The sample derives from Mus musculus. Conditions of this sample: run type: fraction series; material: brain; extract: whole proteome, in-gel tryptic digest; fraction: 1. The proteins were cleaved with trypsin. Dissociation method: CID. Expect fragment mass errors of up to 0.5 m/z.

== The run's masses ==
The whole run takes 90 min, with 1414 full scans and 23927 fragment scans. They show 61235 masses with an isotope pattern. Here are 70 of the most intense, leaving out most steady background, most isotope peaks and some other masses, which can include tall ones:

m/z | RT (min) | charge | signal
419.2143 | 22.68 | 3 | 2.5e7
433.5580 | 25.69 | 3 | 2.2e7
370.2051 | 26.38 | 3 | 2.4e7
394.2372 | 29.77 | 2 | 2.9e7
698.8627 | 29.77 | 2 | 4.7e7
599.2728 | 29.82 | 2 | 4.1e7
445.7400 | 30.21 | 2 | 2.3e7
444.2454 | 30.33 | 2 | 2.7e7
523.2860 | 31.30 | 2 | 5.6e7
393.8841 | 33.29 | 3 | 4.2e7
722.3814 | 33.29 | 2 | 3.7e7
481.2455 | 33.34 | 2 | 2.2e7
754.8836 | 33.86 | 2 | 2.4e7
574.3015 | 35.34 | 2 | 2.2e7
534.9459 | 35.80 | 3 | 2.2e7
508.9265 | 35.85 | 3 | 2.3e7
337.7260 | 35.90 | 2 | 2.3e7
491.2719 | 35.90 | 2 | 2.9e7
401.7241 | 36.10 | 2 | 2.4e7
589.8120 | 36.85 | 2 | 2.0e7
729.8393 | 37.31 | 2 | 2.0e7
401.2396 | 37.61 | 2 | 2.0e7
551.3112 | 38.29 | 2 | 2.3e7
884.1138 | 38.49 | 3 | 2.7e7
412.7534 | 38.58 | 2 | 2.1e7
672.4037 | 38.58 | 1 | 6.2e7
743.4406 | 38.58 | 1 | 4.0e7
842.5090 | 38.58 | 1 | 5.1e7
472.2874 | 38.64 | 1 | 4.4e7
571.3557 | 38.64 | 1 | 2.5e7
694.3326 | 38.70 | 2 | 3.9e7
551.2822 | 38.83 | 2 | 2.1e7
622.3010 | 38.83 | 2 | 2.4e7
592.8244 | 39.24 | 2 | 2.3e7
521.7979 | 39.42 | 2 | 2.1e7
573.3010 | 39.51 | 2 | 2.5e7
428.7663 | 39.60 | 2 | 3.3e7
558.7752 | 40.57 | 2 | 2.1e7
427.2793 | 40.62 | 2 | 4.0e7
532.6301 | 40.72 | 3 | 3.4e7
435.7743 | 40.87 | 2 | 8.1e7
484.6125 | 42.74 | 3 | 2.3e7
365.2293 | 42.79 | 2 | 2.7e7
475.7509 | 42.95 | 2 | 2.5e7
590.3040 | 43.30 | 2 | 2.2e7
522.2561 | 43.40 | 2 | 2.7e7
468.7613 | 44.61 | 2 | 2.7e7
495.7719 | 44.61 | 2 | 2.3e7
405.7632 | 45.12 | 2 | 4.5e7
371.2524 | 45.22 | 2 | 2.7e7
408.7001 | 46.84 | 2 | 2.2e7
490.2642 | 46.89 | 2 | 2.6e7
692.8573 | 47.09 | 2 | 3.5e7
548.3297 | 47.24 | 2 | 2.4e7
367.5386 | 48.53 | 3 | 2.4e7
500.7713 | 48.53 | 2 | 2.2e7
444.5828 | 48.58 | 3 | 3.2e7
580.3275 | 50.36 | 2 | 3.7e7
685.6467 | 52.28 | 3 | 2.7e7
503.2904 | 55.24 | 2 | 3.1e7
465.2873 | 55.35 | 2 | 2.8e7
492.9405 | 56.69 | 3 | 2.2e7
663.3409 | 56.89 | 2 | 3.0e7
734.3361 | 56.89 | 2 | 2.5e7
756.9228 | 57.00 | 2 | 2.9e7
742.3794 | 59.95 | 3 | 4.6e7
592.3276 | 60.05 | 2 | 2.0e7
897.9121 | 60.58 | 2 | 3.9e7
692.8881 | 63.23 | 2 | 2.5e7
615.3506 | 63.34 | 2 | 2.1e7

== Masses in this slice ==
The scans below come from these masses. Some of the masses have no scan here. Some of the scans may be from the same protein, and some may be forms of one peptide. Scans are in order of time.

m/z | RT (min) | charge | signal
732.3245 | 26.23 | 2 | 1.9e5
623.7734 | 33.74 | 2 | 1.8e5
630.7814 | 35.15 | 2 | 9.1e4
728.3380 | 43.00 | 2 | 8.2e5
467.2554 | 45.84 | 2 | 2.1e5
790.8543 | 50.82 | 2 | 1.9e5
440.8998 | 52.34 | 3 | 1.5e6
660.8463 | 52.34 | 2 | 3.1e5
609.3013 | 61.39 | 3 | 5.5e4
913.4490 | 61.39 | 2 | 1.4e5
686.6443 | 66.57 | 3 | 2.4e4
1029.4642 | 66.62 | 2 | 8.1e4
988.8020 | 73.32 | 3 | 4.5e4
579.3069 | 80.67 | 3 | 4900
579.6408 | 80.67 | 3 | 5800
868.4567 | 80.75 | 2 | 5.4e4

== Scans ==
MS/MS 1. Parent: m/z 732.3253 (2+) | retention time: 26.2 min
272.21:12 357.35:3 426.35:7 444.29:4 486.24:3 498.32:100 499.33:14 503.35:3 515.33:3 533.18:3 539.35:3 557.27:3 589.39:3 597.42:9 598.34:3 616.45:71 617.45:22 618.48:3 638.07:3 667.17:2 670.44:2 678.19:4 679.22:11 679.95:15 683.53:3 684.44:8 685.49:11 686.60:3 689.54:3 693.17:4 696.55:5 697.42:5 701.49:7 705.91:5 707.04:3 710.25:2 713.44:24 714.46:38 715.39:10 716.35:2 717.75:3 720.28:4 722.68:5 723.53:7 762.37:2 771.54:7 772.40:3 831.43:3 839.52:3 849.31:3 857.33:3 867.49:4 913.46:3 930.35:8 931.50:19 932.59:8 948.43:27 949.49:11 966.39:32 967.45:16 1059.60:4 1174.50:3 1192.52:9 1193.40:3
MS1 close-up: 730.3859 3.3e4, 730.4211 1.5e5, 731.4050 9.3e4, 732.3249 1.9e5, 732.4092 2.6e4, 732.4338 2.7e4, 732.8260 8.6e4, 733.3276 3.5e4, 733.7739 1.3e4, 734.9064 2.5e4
Possible sequences: {"TSDTQC(cam)SSVPEPR": 0.99}
From: CUB and sushi domain-containing protein 1 (Csmd1, Q923L3)
Peak identities:
| m/z | ion |
|---|---|
| 498.32 | y4 |
| 966.39 | b9 |
| 948.43 | b9-H2O |
| 931.50 | y8 |
| 967.45 | b9 13C |
| 499.33 | y4 13C |
| 272.21 | y2 |
| 949.49 | b9-H2O 13C |
| 597.42 | y5 |
| 1192.52 | b11 |
| 684.44 | y6 |
| 932.59 | y8 13C |
| 771.54 | y7 |
| 693.17 | b6 |
| 1059.60 | y9 |
| 867.49 | b8 |
| 849.31 | b8-H2O |
| 1193.40 | b11 13C |
| 598.34 | y5 13C |
| 515.33 | b5-H2O |
| 533.18 | b5 |
| 1174.50 | b11-H2O |
| 913.46 | y8-H2O |
| 772.40 | y7 13C |
| 762.37 | b7-H2O |

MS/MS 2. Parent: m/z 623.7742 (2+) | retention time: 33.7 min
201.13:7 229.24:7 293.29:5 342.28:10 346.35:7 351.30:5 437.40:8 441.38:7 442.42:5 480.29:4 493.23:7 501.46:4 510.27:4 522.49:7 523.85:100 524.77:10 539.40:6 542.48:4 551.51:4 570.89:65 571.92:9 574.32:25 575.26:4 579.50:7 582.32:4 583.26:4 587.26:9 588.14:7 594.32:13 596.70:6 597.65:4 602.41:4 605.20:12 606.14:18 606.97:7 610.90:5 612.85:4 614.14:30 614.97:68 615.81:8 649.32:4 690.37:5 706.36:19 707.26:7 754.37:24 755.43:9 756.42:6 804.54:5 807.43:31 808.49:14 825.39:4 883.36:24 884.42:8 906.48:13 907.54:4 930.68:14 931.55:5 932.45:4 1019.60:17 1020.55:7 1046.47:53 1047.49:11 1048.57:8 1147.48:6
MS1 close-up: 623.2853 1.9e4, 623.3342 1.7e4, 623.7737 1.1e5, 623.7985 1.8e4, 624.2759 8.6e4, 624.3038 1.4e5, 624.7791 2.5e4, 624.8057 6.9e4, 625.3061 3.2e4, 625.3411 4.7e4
Possible sequences: {"VTYEC(cam)NEGFK": 0.99}
From: CUB and sushi domain-containing protein 1 (Csmd1, Q923L3)
Peak identities:
| m/z | ion |
|---|---|
| 523.85 | y8++ |
| 614.97 | parent-H2O++ |
| 1046.47 | y8 |
| 574.32 | y9++ |
| 754.37 | y6 |
| 883.36 | y7 |
| 594.32 | y5 |
| 1047.49 | y8 13C |
| 755.43 | y6 13C |
| 884.42 | y7 13C |
| 201.13 | b2 |
| 493.23 | b4 |
| 346.35 | b3-H2O |
| 1147.48 | y9 |
| 351.30 | y3 |
| 480.29 | y4 |

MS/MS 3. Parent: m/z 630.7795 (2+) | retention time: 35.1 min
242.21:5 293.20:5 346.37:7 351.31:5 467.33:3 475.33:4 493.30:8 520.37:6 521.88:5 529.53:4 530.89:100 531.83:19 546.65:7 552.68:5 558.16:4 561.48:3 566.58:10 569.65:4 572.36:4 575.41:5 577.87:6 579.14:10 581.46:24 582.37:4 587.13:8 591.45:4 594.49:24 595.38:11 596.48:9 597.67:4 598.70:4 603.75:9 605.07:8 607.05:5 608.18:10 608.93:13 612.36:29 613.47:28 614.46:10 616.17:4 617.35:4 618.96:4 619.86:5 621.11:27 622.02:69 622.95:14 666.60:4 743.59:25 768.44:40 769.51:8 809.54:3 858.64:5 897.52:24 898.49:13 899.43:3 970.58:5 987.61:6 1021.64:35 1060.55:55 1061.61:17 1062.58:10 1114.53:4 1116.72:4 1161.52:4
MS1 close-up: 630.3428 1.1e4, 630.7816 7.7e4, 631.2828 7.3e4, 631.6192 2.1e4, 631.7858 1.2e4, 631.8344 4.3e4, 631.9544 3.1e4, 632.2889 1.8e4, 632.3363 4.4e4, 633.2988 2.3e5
Compared with scan 2, the neutral mass is about 14.01 Da heavier. Shared peaks include that scan's b4, y3 and y5. Moved by the same mass, divided by the ion's charge: that scan's y6 to 768.44, y7 to 897.52, y8 to 1060.55, y8++ to 530.89, y9 to 1161.52.
Possible sequences: {"VTYEC(pam)NEGFK": 0.70}
From: CUB and sushi domain-containing protein 1 (Csmd1, Q923L3), if the peptide is right
Peak identities:
| m/z | ion |
|---|---|
| 530.89 | y8++ |
| 622.02 | parent-H2O++ |
| 1060.55 | y8 |
| 768.44 | y6 |
| 581.46 | y9++ |
| 897.52 | y7 |
| 594.49 | y5 |
| 1061.61 | y8 13C |
| 898.49 | y7 13C |
| 595.38 | y5 13C |
| 493.30 | b4 |
| 769.51 | y6 13C |
| 346.37 | b3-H2O |
| 351.31 | y3 |
| 1114.53 | b9 |
| 1161.52 | y9 |
| 475.33 | b4-H2O |

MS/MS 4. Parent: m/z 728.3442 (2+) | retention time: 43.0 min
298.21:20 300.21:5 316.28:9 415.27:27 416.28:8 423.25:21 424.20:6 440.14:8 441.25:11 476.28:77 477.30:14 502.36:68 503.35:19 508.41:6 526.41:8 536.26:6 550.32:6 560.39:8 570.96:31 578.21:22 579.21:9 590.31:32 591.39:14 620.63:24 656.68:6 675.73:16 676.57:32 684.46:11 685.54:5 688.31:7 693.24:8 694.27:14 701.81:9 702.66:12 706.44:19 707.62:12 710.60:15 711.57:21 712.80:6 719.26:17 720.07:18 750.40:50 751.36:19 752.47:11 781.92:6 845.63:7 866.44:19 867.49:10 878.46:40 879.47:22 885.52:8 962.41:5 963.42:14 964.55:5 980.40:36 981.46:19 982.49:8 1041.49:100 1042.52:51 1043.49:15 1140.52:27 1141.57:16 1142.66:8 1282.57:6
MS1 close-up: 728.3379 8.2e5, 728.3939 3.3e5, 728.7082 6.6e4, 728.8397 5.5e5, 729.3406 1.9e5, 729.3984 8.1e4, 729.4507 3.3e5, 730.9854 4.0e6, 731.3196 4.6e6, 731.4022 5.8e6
Possible sequences: {"DTVVYQC(cam)NPGFR": 0.90}
From: CUB and sushi domain-containing protein 1 (Csmd1, Q923L3) (or a close relative)
Peak identities:
| m/z | ion |
|---|---|
| 1041.49 | y8 |
| 476.28 | y4 |
| 1042.52 | y8 13C |
| 750.40 | y6 |
| 878.46 | y7 |
| 980.40 | b8 |
| 590.31 | y5 |
| 570.96 | y9++ |
| 1140.52 | y9 |
| 415.27 | b4 |
| 620.63 | y10++ |
| 879.47 | y7 13C |
| 578.21 | b5 |
| 298.21 | b3-H2O |
| 706.44 | b6 |
| 751.36 | y6 13C |
| 981.46 | b8 13C |
| 866.44 | b7 |
| 719.26 | parent-H2O++ |
| 1141.57 | y9 13C |
| 963.42 | b8-NH3 |
| 477.30 | y4 13C |
| 591.39 | y5 13C |
| 867.49 | b7 13C |
| 579.21 | b5 13C |
| 316.28 | b3 |
| 416.28 | b4 13C |
| 560.39 | b5-H2O |
| 688.31 | b6-H2O |
| 550.32 | a5 |
| 964.55 | b8-NH3 13C |
| 962.41 | b8-H2O |

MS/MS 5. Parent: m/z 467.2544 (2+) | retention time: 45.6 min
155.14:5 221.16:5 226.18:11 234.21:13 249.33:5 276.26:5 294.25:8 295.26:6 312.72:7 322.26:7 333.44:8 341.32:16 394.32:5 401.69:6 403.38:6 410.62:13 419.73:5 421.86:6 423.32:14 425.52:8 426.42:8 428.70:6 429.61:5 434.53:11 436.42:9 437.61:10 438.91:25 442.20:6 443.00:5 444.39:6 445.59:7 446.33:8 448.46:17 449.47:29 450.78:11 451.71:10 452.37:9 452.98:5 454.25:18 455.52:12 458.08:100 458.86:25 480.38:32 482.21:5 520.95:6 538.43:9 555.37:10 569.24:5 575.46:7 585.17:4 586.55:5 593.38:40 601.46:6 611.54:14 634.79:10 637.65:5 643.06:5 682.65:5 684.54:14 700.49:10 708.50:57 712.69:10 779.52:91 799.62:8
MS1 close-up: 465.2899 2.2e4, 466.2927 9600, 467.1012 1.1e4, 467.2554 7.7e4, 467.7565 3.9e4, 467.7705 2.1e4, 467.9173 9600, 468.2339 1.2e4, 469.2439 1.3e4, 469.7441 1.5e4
Possible sequences: {"GPADIFVSK": 0.99}
From: CUB and sushi domain-containing protein 1 (Csmd1, Q923L3)
Peak identities:
| m/z | ion |
|---|---|
| 458.08 | parent-H2O++ |
| 779.52 | y7 |
| 708.50 | y6 |
| 593.38 | y5 |
| 480.38 | y4 |
| 438.91 | y8++ |
| 454.25 | b5 |
| 341.32 | b4 |
| 234.21 | y2 |
| 226.18 | b3 |
| 700.49 | b7 |
| 333.44 | y3 |
| 575.46 | y5-H2O |
| 601.46 | b6 |
| 155.14 | b2 |

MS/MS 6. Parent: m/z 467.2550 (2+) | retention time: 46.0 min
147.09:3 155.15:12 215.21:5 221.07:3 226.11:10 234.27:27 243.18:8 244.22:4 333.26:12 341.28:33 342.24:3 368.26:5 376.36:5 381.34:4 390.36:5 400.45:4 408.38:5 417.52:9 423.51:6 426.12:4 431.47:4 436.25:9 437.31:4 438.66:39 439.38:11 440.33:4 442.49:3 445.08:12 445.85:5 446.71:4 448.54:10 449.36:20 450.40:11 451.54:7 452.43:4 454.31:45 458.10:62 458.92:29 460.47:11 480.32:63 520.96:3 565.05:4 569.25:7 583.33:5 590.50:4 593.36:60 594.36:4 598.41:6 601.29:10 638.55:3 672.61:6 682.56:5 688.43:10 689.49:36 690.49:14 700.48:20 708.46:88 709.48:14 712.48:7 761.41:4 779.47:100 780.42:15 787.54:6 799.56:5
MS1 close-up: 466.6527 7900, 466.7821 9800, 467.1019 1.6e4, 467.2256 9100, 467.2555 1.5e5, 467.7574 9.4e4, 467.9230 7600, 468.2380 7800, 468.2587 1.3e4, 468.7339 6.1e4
Same precursor as scan 5 and at about the same time. Shared peaks include scan 5's b7, y2, y3, y4, y5, y6, y7 and y8++.
Possible sequences: {"GPADIFVSK": 0.99}
From: CUB and sushi domain-containing protein 1 (Csmd1, Q923L3)
Peak identities:
| m/z | ion |
|---|---|
| 779.47 | y7 |
| 708.46 | y6 |
| 480.32 | y4 |
| 458.10 | parent-H2O++ |
| 593.36 | y5 |
| 454.31 | b5 |
| 438.66 | y8++ |
| 341.28 | b4 |
| 234.27 | y2 |
| 700.48 | b7 |
| 780.42 | y7 13C |
| 709.48 | y6 13C |
| 155.15 | b2 |
| 333.26 | y3 |
| 601.29 | b6 |
| 226.11 | b3 |
| 436.25 | b5-H2O |
| 787.54 | b8 |
| 583.33 | b6-H2O |
| 390.36 | y7++ |
| 594.36 | y5 13C |
| 761.41 | y7-H2O |
| 147.09 | y1 |

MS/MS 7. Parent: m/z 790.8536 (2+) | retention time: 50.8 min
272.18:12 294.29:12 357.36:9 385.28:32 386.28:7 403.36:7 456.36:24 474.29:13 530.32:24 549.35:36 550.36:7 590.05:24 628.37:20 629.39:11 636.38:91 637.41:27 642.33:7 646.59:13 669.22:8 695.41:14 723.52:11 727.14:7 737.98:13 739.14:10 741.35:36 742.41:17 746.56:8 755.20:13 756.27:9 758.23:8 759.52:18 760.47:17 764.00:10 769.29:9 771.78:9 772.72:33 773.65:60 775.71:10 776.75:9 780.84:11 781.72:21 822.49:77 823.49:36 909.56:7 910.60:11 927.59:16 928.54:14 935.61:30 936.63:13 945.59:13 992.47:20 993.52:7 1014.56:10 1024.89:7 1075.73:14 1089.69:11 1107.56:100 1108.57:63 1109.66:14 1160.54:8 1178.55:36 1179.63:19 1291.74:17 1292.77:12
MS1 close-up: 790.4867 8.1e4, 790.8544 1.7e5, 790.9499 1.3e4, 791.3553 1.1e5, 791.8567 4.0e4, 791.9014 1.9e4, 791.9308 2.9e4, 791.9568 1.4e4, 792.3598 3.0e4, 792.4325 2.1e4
Possible sequences: {"EC(cam)LAN(deam)GLWSGSETR": 0.98}
From: CUB and sushi domain-containing protein 1 (Csmd1, Q923L3)
Peak identities:
| m/z | ion |
|---|---|
| 1107.56 | y10 |
| 636.38 | y6 |
| 822.49 | y7 |
| 1108.57 | y10 13C |
| 823.49 | y7 13C |
| 741.35 | b7-H2O |
| 1178.55 | y11 |
| 549.35 | y5 |
| 385.28 | b3-H2O |
| 935.61 | y8 |
| 637.41 | y6 13C |
| 456.36 | b4-H2O |
| 590.05 | y11++ |
| 628.37 | b6-H2O |
| 992.47 | y9 |
| 1179.63 | y11 13C |
| 759.52 | b7 |
| 1291.74 | y12 |
| 646.59 | y12++ |
| 474.29 | b4 |
| 945.59 | b8 |
| 936.63 | y8 13C |
| 1292.77 | y12 13C |
| 272.18 | b2-H2O |
| 1014.56 | b9-H2O |
| 1160.54 | y11-H2O |
| 550.36 | y5 13C |
| 386.28 | b3-H2O 13C |
| 993.52 | y9 13C |
| 403.36 | b3 |

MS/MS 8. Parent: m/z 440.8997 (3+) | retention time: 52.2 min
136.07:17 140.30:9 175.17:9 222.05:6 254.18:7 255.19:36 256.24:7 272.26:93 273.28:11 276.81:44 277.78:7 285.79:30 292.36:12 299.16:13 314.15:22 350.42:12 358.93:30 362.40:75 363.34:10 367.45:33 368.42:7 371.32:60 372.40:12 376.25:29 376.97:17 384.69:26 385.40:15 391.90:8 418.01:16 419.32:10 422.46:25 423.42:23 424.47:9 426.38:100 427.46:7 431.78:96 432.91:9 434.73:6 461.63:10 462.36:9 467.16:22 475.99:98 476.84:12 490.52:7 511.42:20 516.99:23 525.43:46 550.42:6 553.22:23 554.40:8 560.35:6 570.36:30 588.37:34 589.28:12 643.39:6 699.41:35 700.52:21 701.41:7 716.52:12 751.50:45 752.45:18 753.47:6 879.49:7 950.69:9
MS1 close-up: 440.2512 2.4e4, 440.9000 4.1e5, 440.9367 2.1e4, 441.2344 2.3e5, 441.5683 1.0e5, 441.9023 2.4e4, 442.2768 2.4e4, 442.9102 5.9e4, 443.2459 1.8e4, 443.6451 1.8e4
Possible sequences: {"GFHFVYQAVPR": 0.99}
From: CUB and sushi domain-containing protein 1 (Csmd1, Q923L3) (or a close relative)
Peak identities:
| m/z | ion |
|---|---|
| 475.99 | b8++ |
| 272.26 | y2 |
| 371.32 | y3 |
| 525.43 | b9++ |
| 751.50 | b6 |
| 255.19 | y2-NH3 |
| 588.37 | b5 |
| 367.45 | y6++ |
| 285.79 | y5++ |
| 570.36 | y5 |
| 376.25 | b6++ |
| 314.15 | a3 |
| 752.45 | b6 13C |
| 136.07 | imm(Y) |
| 372.40 | y3 13C |
| 589.28 | b5 13C |
| 175.17 | y1 |
| 254.18 | y2-H2O |
| 879.49 | b7 |
| 490.52 | y8++ |

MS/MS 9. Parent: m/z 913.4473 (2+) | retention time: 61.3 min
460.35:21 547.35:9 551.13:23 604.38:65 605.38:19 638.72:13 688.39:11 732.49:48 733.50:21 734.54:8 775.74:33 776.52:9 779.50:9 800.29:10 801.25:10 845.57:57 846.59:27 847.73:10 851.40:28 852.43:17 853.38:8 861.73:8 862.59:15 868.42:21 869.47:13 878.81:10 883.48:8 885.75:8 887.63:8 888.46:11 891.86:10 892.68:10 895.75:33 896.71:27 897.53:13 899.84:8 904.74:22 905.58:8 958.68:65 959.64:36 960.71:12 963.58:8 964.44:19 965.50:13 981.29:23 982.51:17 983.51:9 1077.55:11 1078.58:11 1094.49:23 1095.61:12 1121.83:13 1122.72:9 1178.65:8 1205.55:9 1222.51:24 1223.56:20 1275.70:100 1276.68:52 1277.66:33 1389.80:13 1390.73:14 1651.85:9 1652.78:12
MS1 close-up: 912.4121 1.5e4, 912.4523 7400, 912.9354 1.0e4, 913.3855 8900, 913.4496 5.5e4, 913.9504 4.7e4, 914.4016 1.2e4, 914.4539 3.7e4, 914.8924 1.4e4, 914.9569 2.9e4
Possible sequences: {"FEC(cam)NPGYLLQGSTAIR": 0.99}
From: CUB and sushi domain-containing protein 1 (Csmd1, Q923L3)
Peak identities:
| m/z | ion |
|---|---|
| 1275.70 | y12 |
| 958.68 | y9 |
| 604.38 | y6 |
| 845.57 | y8 |
| 1276.68 | y12 13C |
| 732.49 | y7 |
| 959.64 | y9 13C |
| 775.74 | y14++ |
| 851.40 | b7-NH3 |
| 846.59 | y8 13C |
| 1222.51 | b10 |
| 1094.49 | b9 |
| 981.29 | b8 |
| 551.13 | b4 |
| 904.74 | parent-H2O++ |
| 868.42 | b7 |
| 460.35 | y4 |
| 733.50 | y7 13C |
| 1223.56 | b10 13C |
| 605.38 | y6 13C |
| 964.44 | b8-NH3 |
| 852.43 | b7-NH3 13C |
| 965.50 | b8-NH3 13C |
| 1121.83 | y10 |
| 1389.80 | y13 |
| 869.47 | b7 13C |
| 638.72 | y12++ |
| 1095.61 | b9 13C |
| 688.39 | b6-NH3 |
| 1077.55 | b9-NH3 |
| 1122.72 | y10 13C |
| 1651.85 | b15 |
| 547.35 | y5 |
| 1205.55 | b10-NH3 |
| 1178.65 | y11 |
| 963.58 | b8-H2O |

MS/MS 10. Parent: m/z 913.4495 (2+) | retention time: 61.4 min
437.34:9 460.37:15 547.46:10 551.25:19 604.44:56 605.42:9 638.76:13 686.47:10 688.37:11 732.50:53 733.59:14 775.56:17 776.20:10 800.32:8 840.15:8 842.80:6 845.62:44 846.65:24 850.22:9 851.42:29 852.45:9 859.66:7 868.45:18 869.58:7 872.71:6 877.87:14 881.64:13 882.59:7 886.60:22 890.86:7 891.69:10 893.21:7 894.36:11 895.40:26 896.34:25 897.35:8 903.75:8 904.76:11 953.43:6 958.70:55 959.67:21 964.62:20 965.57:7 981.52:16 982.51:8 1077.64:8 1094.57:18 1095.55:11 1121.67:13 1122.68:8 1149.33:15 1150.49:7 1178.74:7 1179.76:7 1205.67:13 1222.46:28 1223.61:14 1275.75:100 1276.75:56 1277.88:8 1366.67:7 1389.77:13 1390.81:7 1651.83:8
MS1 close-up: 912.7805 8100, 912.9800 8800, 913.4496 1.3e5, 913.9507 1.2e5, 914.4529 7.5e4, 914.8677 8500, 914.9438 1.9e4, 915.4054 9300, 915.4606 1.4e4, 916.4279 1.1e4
Same precursor as scan 9 and at about the same time. Shared peaks include that scan's y7, y8, y9, y10, y11, y12, y13 and y14++.
Possible sequences: {"FEC(cam)NPGYLLQGSTAIR": 0.99}
From: CUB and sushi domain-containing protein 1 (Csmd1, Q923L3)
Peak identities:
| m/z | ion |
|---|---|
| 1275.75 | y12 |
| 1276.75 | y12 13C |
| 604.44 | y6 |
| 958.70 | y9 |
| 732.50 | y7 |
| 845.62 | y8 |
| 851.42 | b7-NH3 |
| 846.65 | y8 13C |
| 959.67 | y9 13C |
| 551.25 | b4 |
| 1094.57 | b9 |
| 868.45 | b7 |
| 775.56 | y14++ |
| 981.52 | b8 |
| 460.37 | y4 |
| 733.59 | y7 13C |
| 1205.67 | b10-NH3 |
| 1121.67 | y10 |
| 1389.77 | y13 |
| 1095.55 | b9 13C |
| 688.37 | b6-NH3 |
| 904.76 | parent-H2O++ |
| 547.46 | y5 |
| 686.47 | y13-H2O++ |
| 437.34 | b3 |
| 605.42 | y6 13C |
| 852.45 | b7-NH3 13C |
| 1651.83 | b15 |
| 1077.64 | b9-NH3 |
| 982.51 | b8 13C |
| 840.15 | y15++ |
| 1122.68 | y10 13C |
| 1390.81 | y13 13C |
| 1366.67 | b12 |
| 869.58 | b7 13C |
| 1178.74 | y11 |
| 953.43 | a8 |

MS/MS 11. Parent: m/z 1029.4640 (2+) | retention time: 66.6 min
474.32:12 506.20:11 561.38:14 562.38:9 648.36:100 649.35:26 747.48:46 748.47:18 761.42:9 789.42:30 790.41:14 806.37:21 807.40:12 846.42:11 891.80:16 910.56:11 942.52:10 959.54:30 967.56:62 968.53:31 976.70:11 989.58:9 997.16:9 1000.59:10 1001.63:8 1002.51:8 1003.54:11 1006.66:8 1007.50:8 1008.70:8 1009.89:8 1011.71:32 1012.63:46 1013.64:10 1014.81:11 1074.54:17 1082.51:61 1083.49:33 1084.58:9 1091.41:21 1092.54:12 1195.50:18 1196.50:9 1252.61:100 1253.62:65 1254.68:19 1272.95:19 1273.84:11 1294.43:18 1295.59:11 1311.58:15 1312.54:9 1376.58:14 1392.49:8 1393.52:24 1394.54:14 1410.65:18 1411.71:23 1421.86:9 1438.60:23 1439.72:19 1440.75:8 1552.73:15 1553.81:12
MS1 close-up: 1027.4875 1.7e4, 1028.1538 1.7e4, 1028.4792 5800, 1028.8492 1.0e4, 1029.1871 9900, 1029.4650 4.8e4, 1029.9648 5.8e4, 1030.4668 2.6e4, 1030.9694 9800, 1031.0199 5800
Possible sequences: {"FENDNWGLDGYVSSGLER": 0.99}
From: CUB and sushi domain-containing protein 1 (Csmd1, Q923L3)
Peak identities:
| m/z | ion |
|---|---|
| 648.36 | y6 |
| 1252.61 | y12 |
| 1253.62 | y12 13C |
| 967.56 | y9 |
| 1082.51 | y10 |
| 747.48 | y7 |
| 1083.49 | y10 13C |
| 968.53 | y9 13C |
| 649.35 | y6 13C |
| 1393.52 | b12-NH3 |
| 1438.60 | y13 |
| 1091.41 | b9 |
| 806.37 | b6 |
| 1439.72 | y13 13C |
| 1294.43 | b11-NH3 |
| 1195.50 | y11 |
| 1410.65 | b12 |
| 748.47 | y7 13C |
| 1311.58 | b11 |
| 1552.73 | y14 |
| 561.38 | y5 |
| 1394.54 | b12-NH3 13C |
| 1092.54 | b9 13C |
| 1553.81 | y14 13C |
| 807.40 | b6 13C |
| 474.32 | y4 |
| 1295.59 | b11-NH3 13C |
| 506.20 | b4 |
| 910.56 | y8 |
| 1196.50 | y11 13C |
| 1312.54 | b11 13C |

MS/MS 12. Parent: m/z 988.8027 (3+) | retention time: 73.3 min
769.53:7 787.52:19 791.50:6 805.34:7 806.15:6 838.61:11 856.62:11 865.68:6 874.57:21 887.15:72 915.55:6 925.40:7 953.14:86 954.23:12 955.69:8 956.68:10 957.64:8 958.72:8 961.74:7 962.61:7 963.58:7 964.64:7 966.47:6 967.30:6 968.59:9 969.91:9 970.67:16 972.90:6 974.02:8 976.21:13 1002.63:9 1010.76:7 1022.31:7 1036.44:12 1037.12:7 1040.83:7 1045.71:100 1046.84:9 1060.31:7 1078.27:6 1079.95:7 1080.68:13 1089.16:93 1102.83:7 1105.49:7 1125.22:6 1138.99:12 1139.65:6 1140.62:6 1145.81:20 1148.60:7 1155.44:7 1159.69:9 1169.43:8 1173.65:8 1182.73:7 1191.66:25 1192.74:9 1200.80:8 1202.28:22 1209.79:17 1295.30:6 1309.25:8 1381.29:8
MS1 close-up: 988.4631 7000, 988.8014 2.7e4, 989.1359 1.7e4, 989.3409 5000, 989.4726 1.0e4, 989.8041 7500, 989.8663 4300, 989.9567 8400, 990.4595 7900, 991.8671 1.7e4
Possible sequences: {"TESSGVILSPGYPGNYFNSQTC(cam)AWSIK at M+1": 0.90}
From: CUB and sushi domain-containing protein 1 (Csmd1, Q923L3)
Peak identities:
| m/z | ion |
|---|---|
| 1045.71 | y18++ |
| 1089.16 | y19++ |
| 887.15 | y15++ |
| 1191.66 | b12 |
| 1202.28 | y21++ |
| 874.57 | b9 |
| 1145.81 | y20++ |
| 787.52 | b8 |
| 1080.68 | y9 |
| 838.61 | y14++ |
| 856.62 | b9-H2O |
| 1192.74 | b12 13C |
| 968.59 | y16++ |
| 1173.65 | b12-H2O |
| 769.53 | b8-H2O |

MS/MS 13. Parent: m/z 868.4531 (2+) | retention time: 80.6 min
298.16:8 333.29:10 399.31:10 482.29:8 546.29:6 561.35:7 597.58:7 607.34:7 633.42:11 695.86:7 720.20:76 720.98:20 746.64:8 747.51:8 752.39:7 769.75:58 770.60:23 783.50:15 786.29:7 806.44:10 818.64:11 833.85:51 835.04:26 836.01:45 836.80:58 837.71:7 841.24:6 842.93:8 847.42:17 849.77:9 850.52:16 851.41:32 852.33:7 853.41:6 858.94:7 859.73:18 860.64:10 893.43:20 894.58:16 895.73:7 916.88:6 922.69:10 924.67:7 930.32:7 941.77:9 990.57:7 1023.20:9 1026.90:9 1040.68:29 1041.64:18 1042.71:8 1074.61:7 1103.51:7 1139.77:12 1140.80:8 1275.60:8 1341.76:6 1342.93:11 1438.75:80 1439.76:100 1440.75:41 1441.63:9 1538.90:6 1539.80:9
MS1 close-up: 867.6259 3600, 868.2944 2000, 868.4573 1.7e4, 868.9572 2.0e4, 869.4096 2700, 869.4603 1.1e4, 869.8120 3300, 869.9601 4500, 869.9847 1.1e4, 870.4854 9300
Possible sequences: {"TPVPSDVFFINSVWK": 0.99}
From: CUB and sushi domain-containing protein 1 (Csmd1, Q923L3)
Peak identities:
| m/z | ion |
|---|---|
| 1438.75 | y12 |
| 720.20 | y12++ |
| 769.75 | y13++ |
| 1040.68 | y8 |
| 893.43 | y7 |
| 1041.64 | y8 13C |
| 859.73 | parent-H2O++ |
| 1139.77 | y9 |
| 633.42 | y5 |
| 333.29 | y2 |
| 1140.80 | y9 13C |
| 298.16 | b3 |
| 482.29 | b5 |
| 746.64 | y6 |
| 1103.51 | b10 |
| 561.35 | y9-H2O++ |
| 597.58 | b6 |
| 990.57 | b9 |
| 1341.76 | y11 |

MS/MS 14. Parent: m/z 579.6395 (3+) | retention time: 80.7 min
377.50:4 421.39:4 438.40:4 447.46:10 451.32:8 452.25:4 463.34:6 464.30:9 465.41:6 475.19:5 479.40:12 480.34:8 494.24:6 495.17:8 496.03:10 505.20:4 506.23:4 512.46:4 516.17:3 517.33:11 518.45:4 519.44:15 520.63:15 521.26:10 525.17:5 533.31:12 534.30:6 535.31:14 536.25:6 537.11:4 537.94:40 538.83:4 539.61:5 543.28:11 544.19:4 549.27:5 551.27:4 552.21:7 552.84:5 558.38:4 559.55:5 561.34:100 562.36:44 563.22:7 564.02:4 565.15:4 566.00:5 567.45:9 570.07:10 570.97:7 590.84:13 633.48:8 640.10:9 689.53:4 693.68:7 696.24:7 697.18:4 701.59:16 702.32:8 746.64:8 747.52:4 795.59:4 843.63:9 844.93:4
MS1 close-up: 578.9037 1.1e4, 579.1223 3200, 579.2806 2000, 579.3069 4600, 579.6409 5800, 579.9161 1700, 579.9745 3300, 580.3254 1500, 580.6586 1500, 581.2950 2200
Possible sequences: {"TPVPSDVFFINSVWK at M+1": 0.30}
From: CUB and sushi domain-containing protein 1 (Csmd1, Q923L3), if the peptide is right
Peak identities:
| m/z | ion |
|---|---|
| 561.34 | y9-H2O++ |
| 519.44 | y4 |
| 521.26 | y8++ |
| 447.46 | y7++ |
| 496.03 | b9++ |
| 843.63 | b8 |
| 464.30 | b5-H2O |
| 633.48 | y5 |
| 746.64 | y6 |
| 747.52 | y6 13C |

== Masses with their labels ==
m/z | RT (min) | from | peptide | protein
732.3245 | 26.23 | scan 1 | TSDTQC(cam)SSVPEPR | Csmd1
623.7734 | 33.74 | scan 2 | VTYEC(cam)NEGFK | Csmd1
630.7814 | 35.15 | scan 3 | VTYEC(pam)NEGFK (uncertain) | Csmd1, if the peptide is right
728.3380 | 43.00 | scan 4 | DTVVYQC(cam)NPGFR | Csmd1 (or a close relative)
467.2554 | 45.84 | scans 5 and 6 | GPADIFVSK | Csmd1
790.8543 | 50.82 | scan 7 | EC(cam)LAN(deam)GLWSGSETR | Csmd1
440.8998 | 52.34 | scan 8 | GFHFVYQAVPR | Csmd1 (or a close relative)
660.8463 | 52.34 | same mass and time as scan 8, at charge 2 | GFHFVYQAVPR | Csmd1 (or a close relative)
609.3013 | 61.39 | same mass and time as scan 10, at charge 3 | FEC(cam)NPGYLLQGSTAIR | Csmd1
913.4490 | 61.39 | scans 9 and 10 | FEC(cam)NPGYLLQGSTAIR | Csmd1
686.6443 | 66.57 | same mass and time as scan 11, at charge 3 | FENDNWGLDGYVSSGLER | Csmd1
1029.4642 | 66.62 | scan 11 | FENDNWGLDGYVSSGLER | Csmd1
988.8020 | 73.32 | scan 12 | TESSGVILSPGYPGNYFNSQTC(cam)AWSIK at M+1 | Csmd1
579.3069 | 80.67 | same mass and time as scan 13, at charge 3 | TPVPSDVFFINSVWK | Csmd1
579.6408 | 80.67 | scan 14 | TPVPSDVFFINSVWK at M+1 (only a guess) | Csmd1, if the peptide is right
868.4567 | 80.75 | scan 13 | TPVPSDVFFINSVWK | Csmd1

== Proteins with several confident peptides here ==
- Scans 1, 2, 4, 5, 6, 7, 8, 9, 10, 11, 12 and 13: 10 peptides of CUB and sushi domain-containing protein 1 (Csmd1, Q923L3). These scans cover residues 1725-1748, 1765-1780, 2326-2352, 2517-2526, 2661-2674, 2700-2711, 3345-3359 and 3419-3445 of its 3564 residues. 2 of the peptides could also come from a close relative. Scans 3 and 14 may belong here too.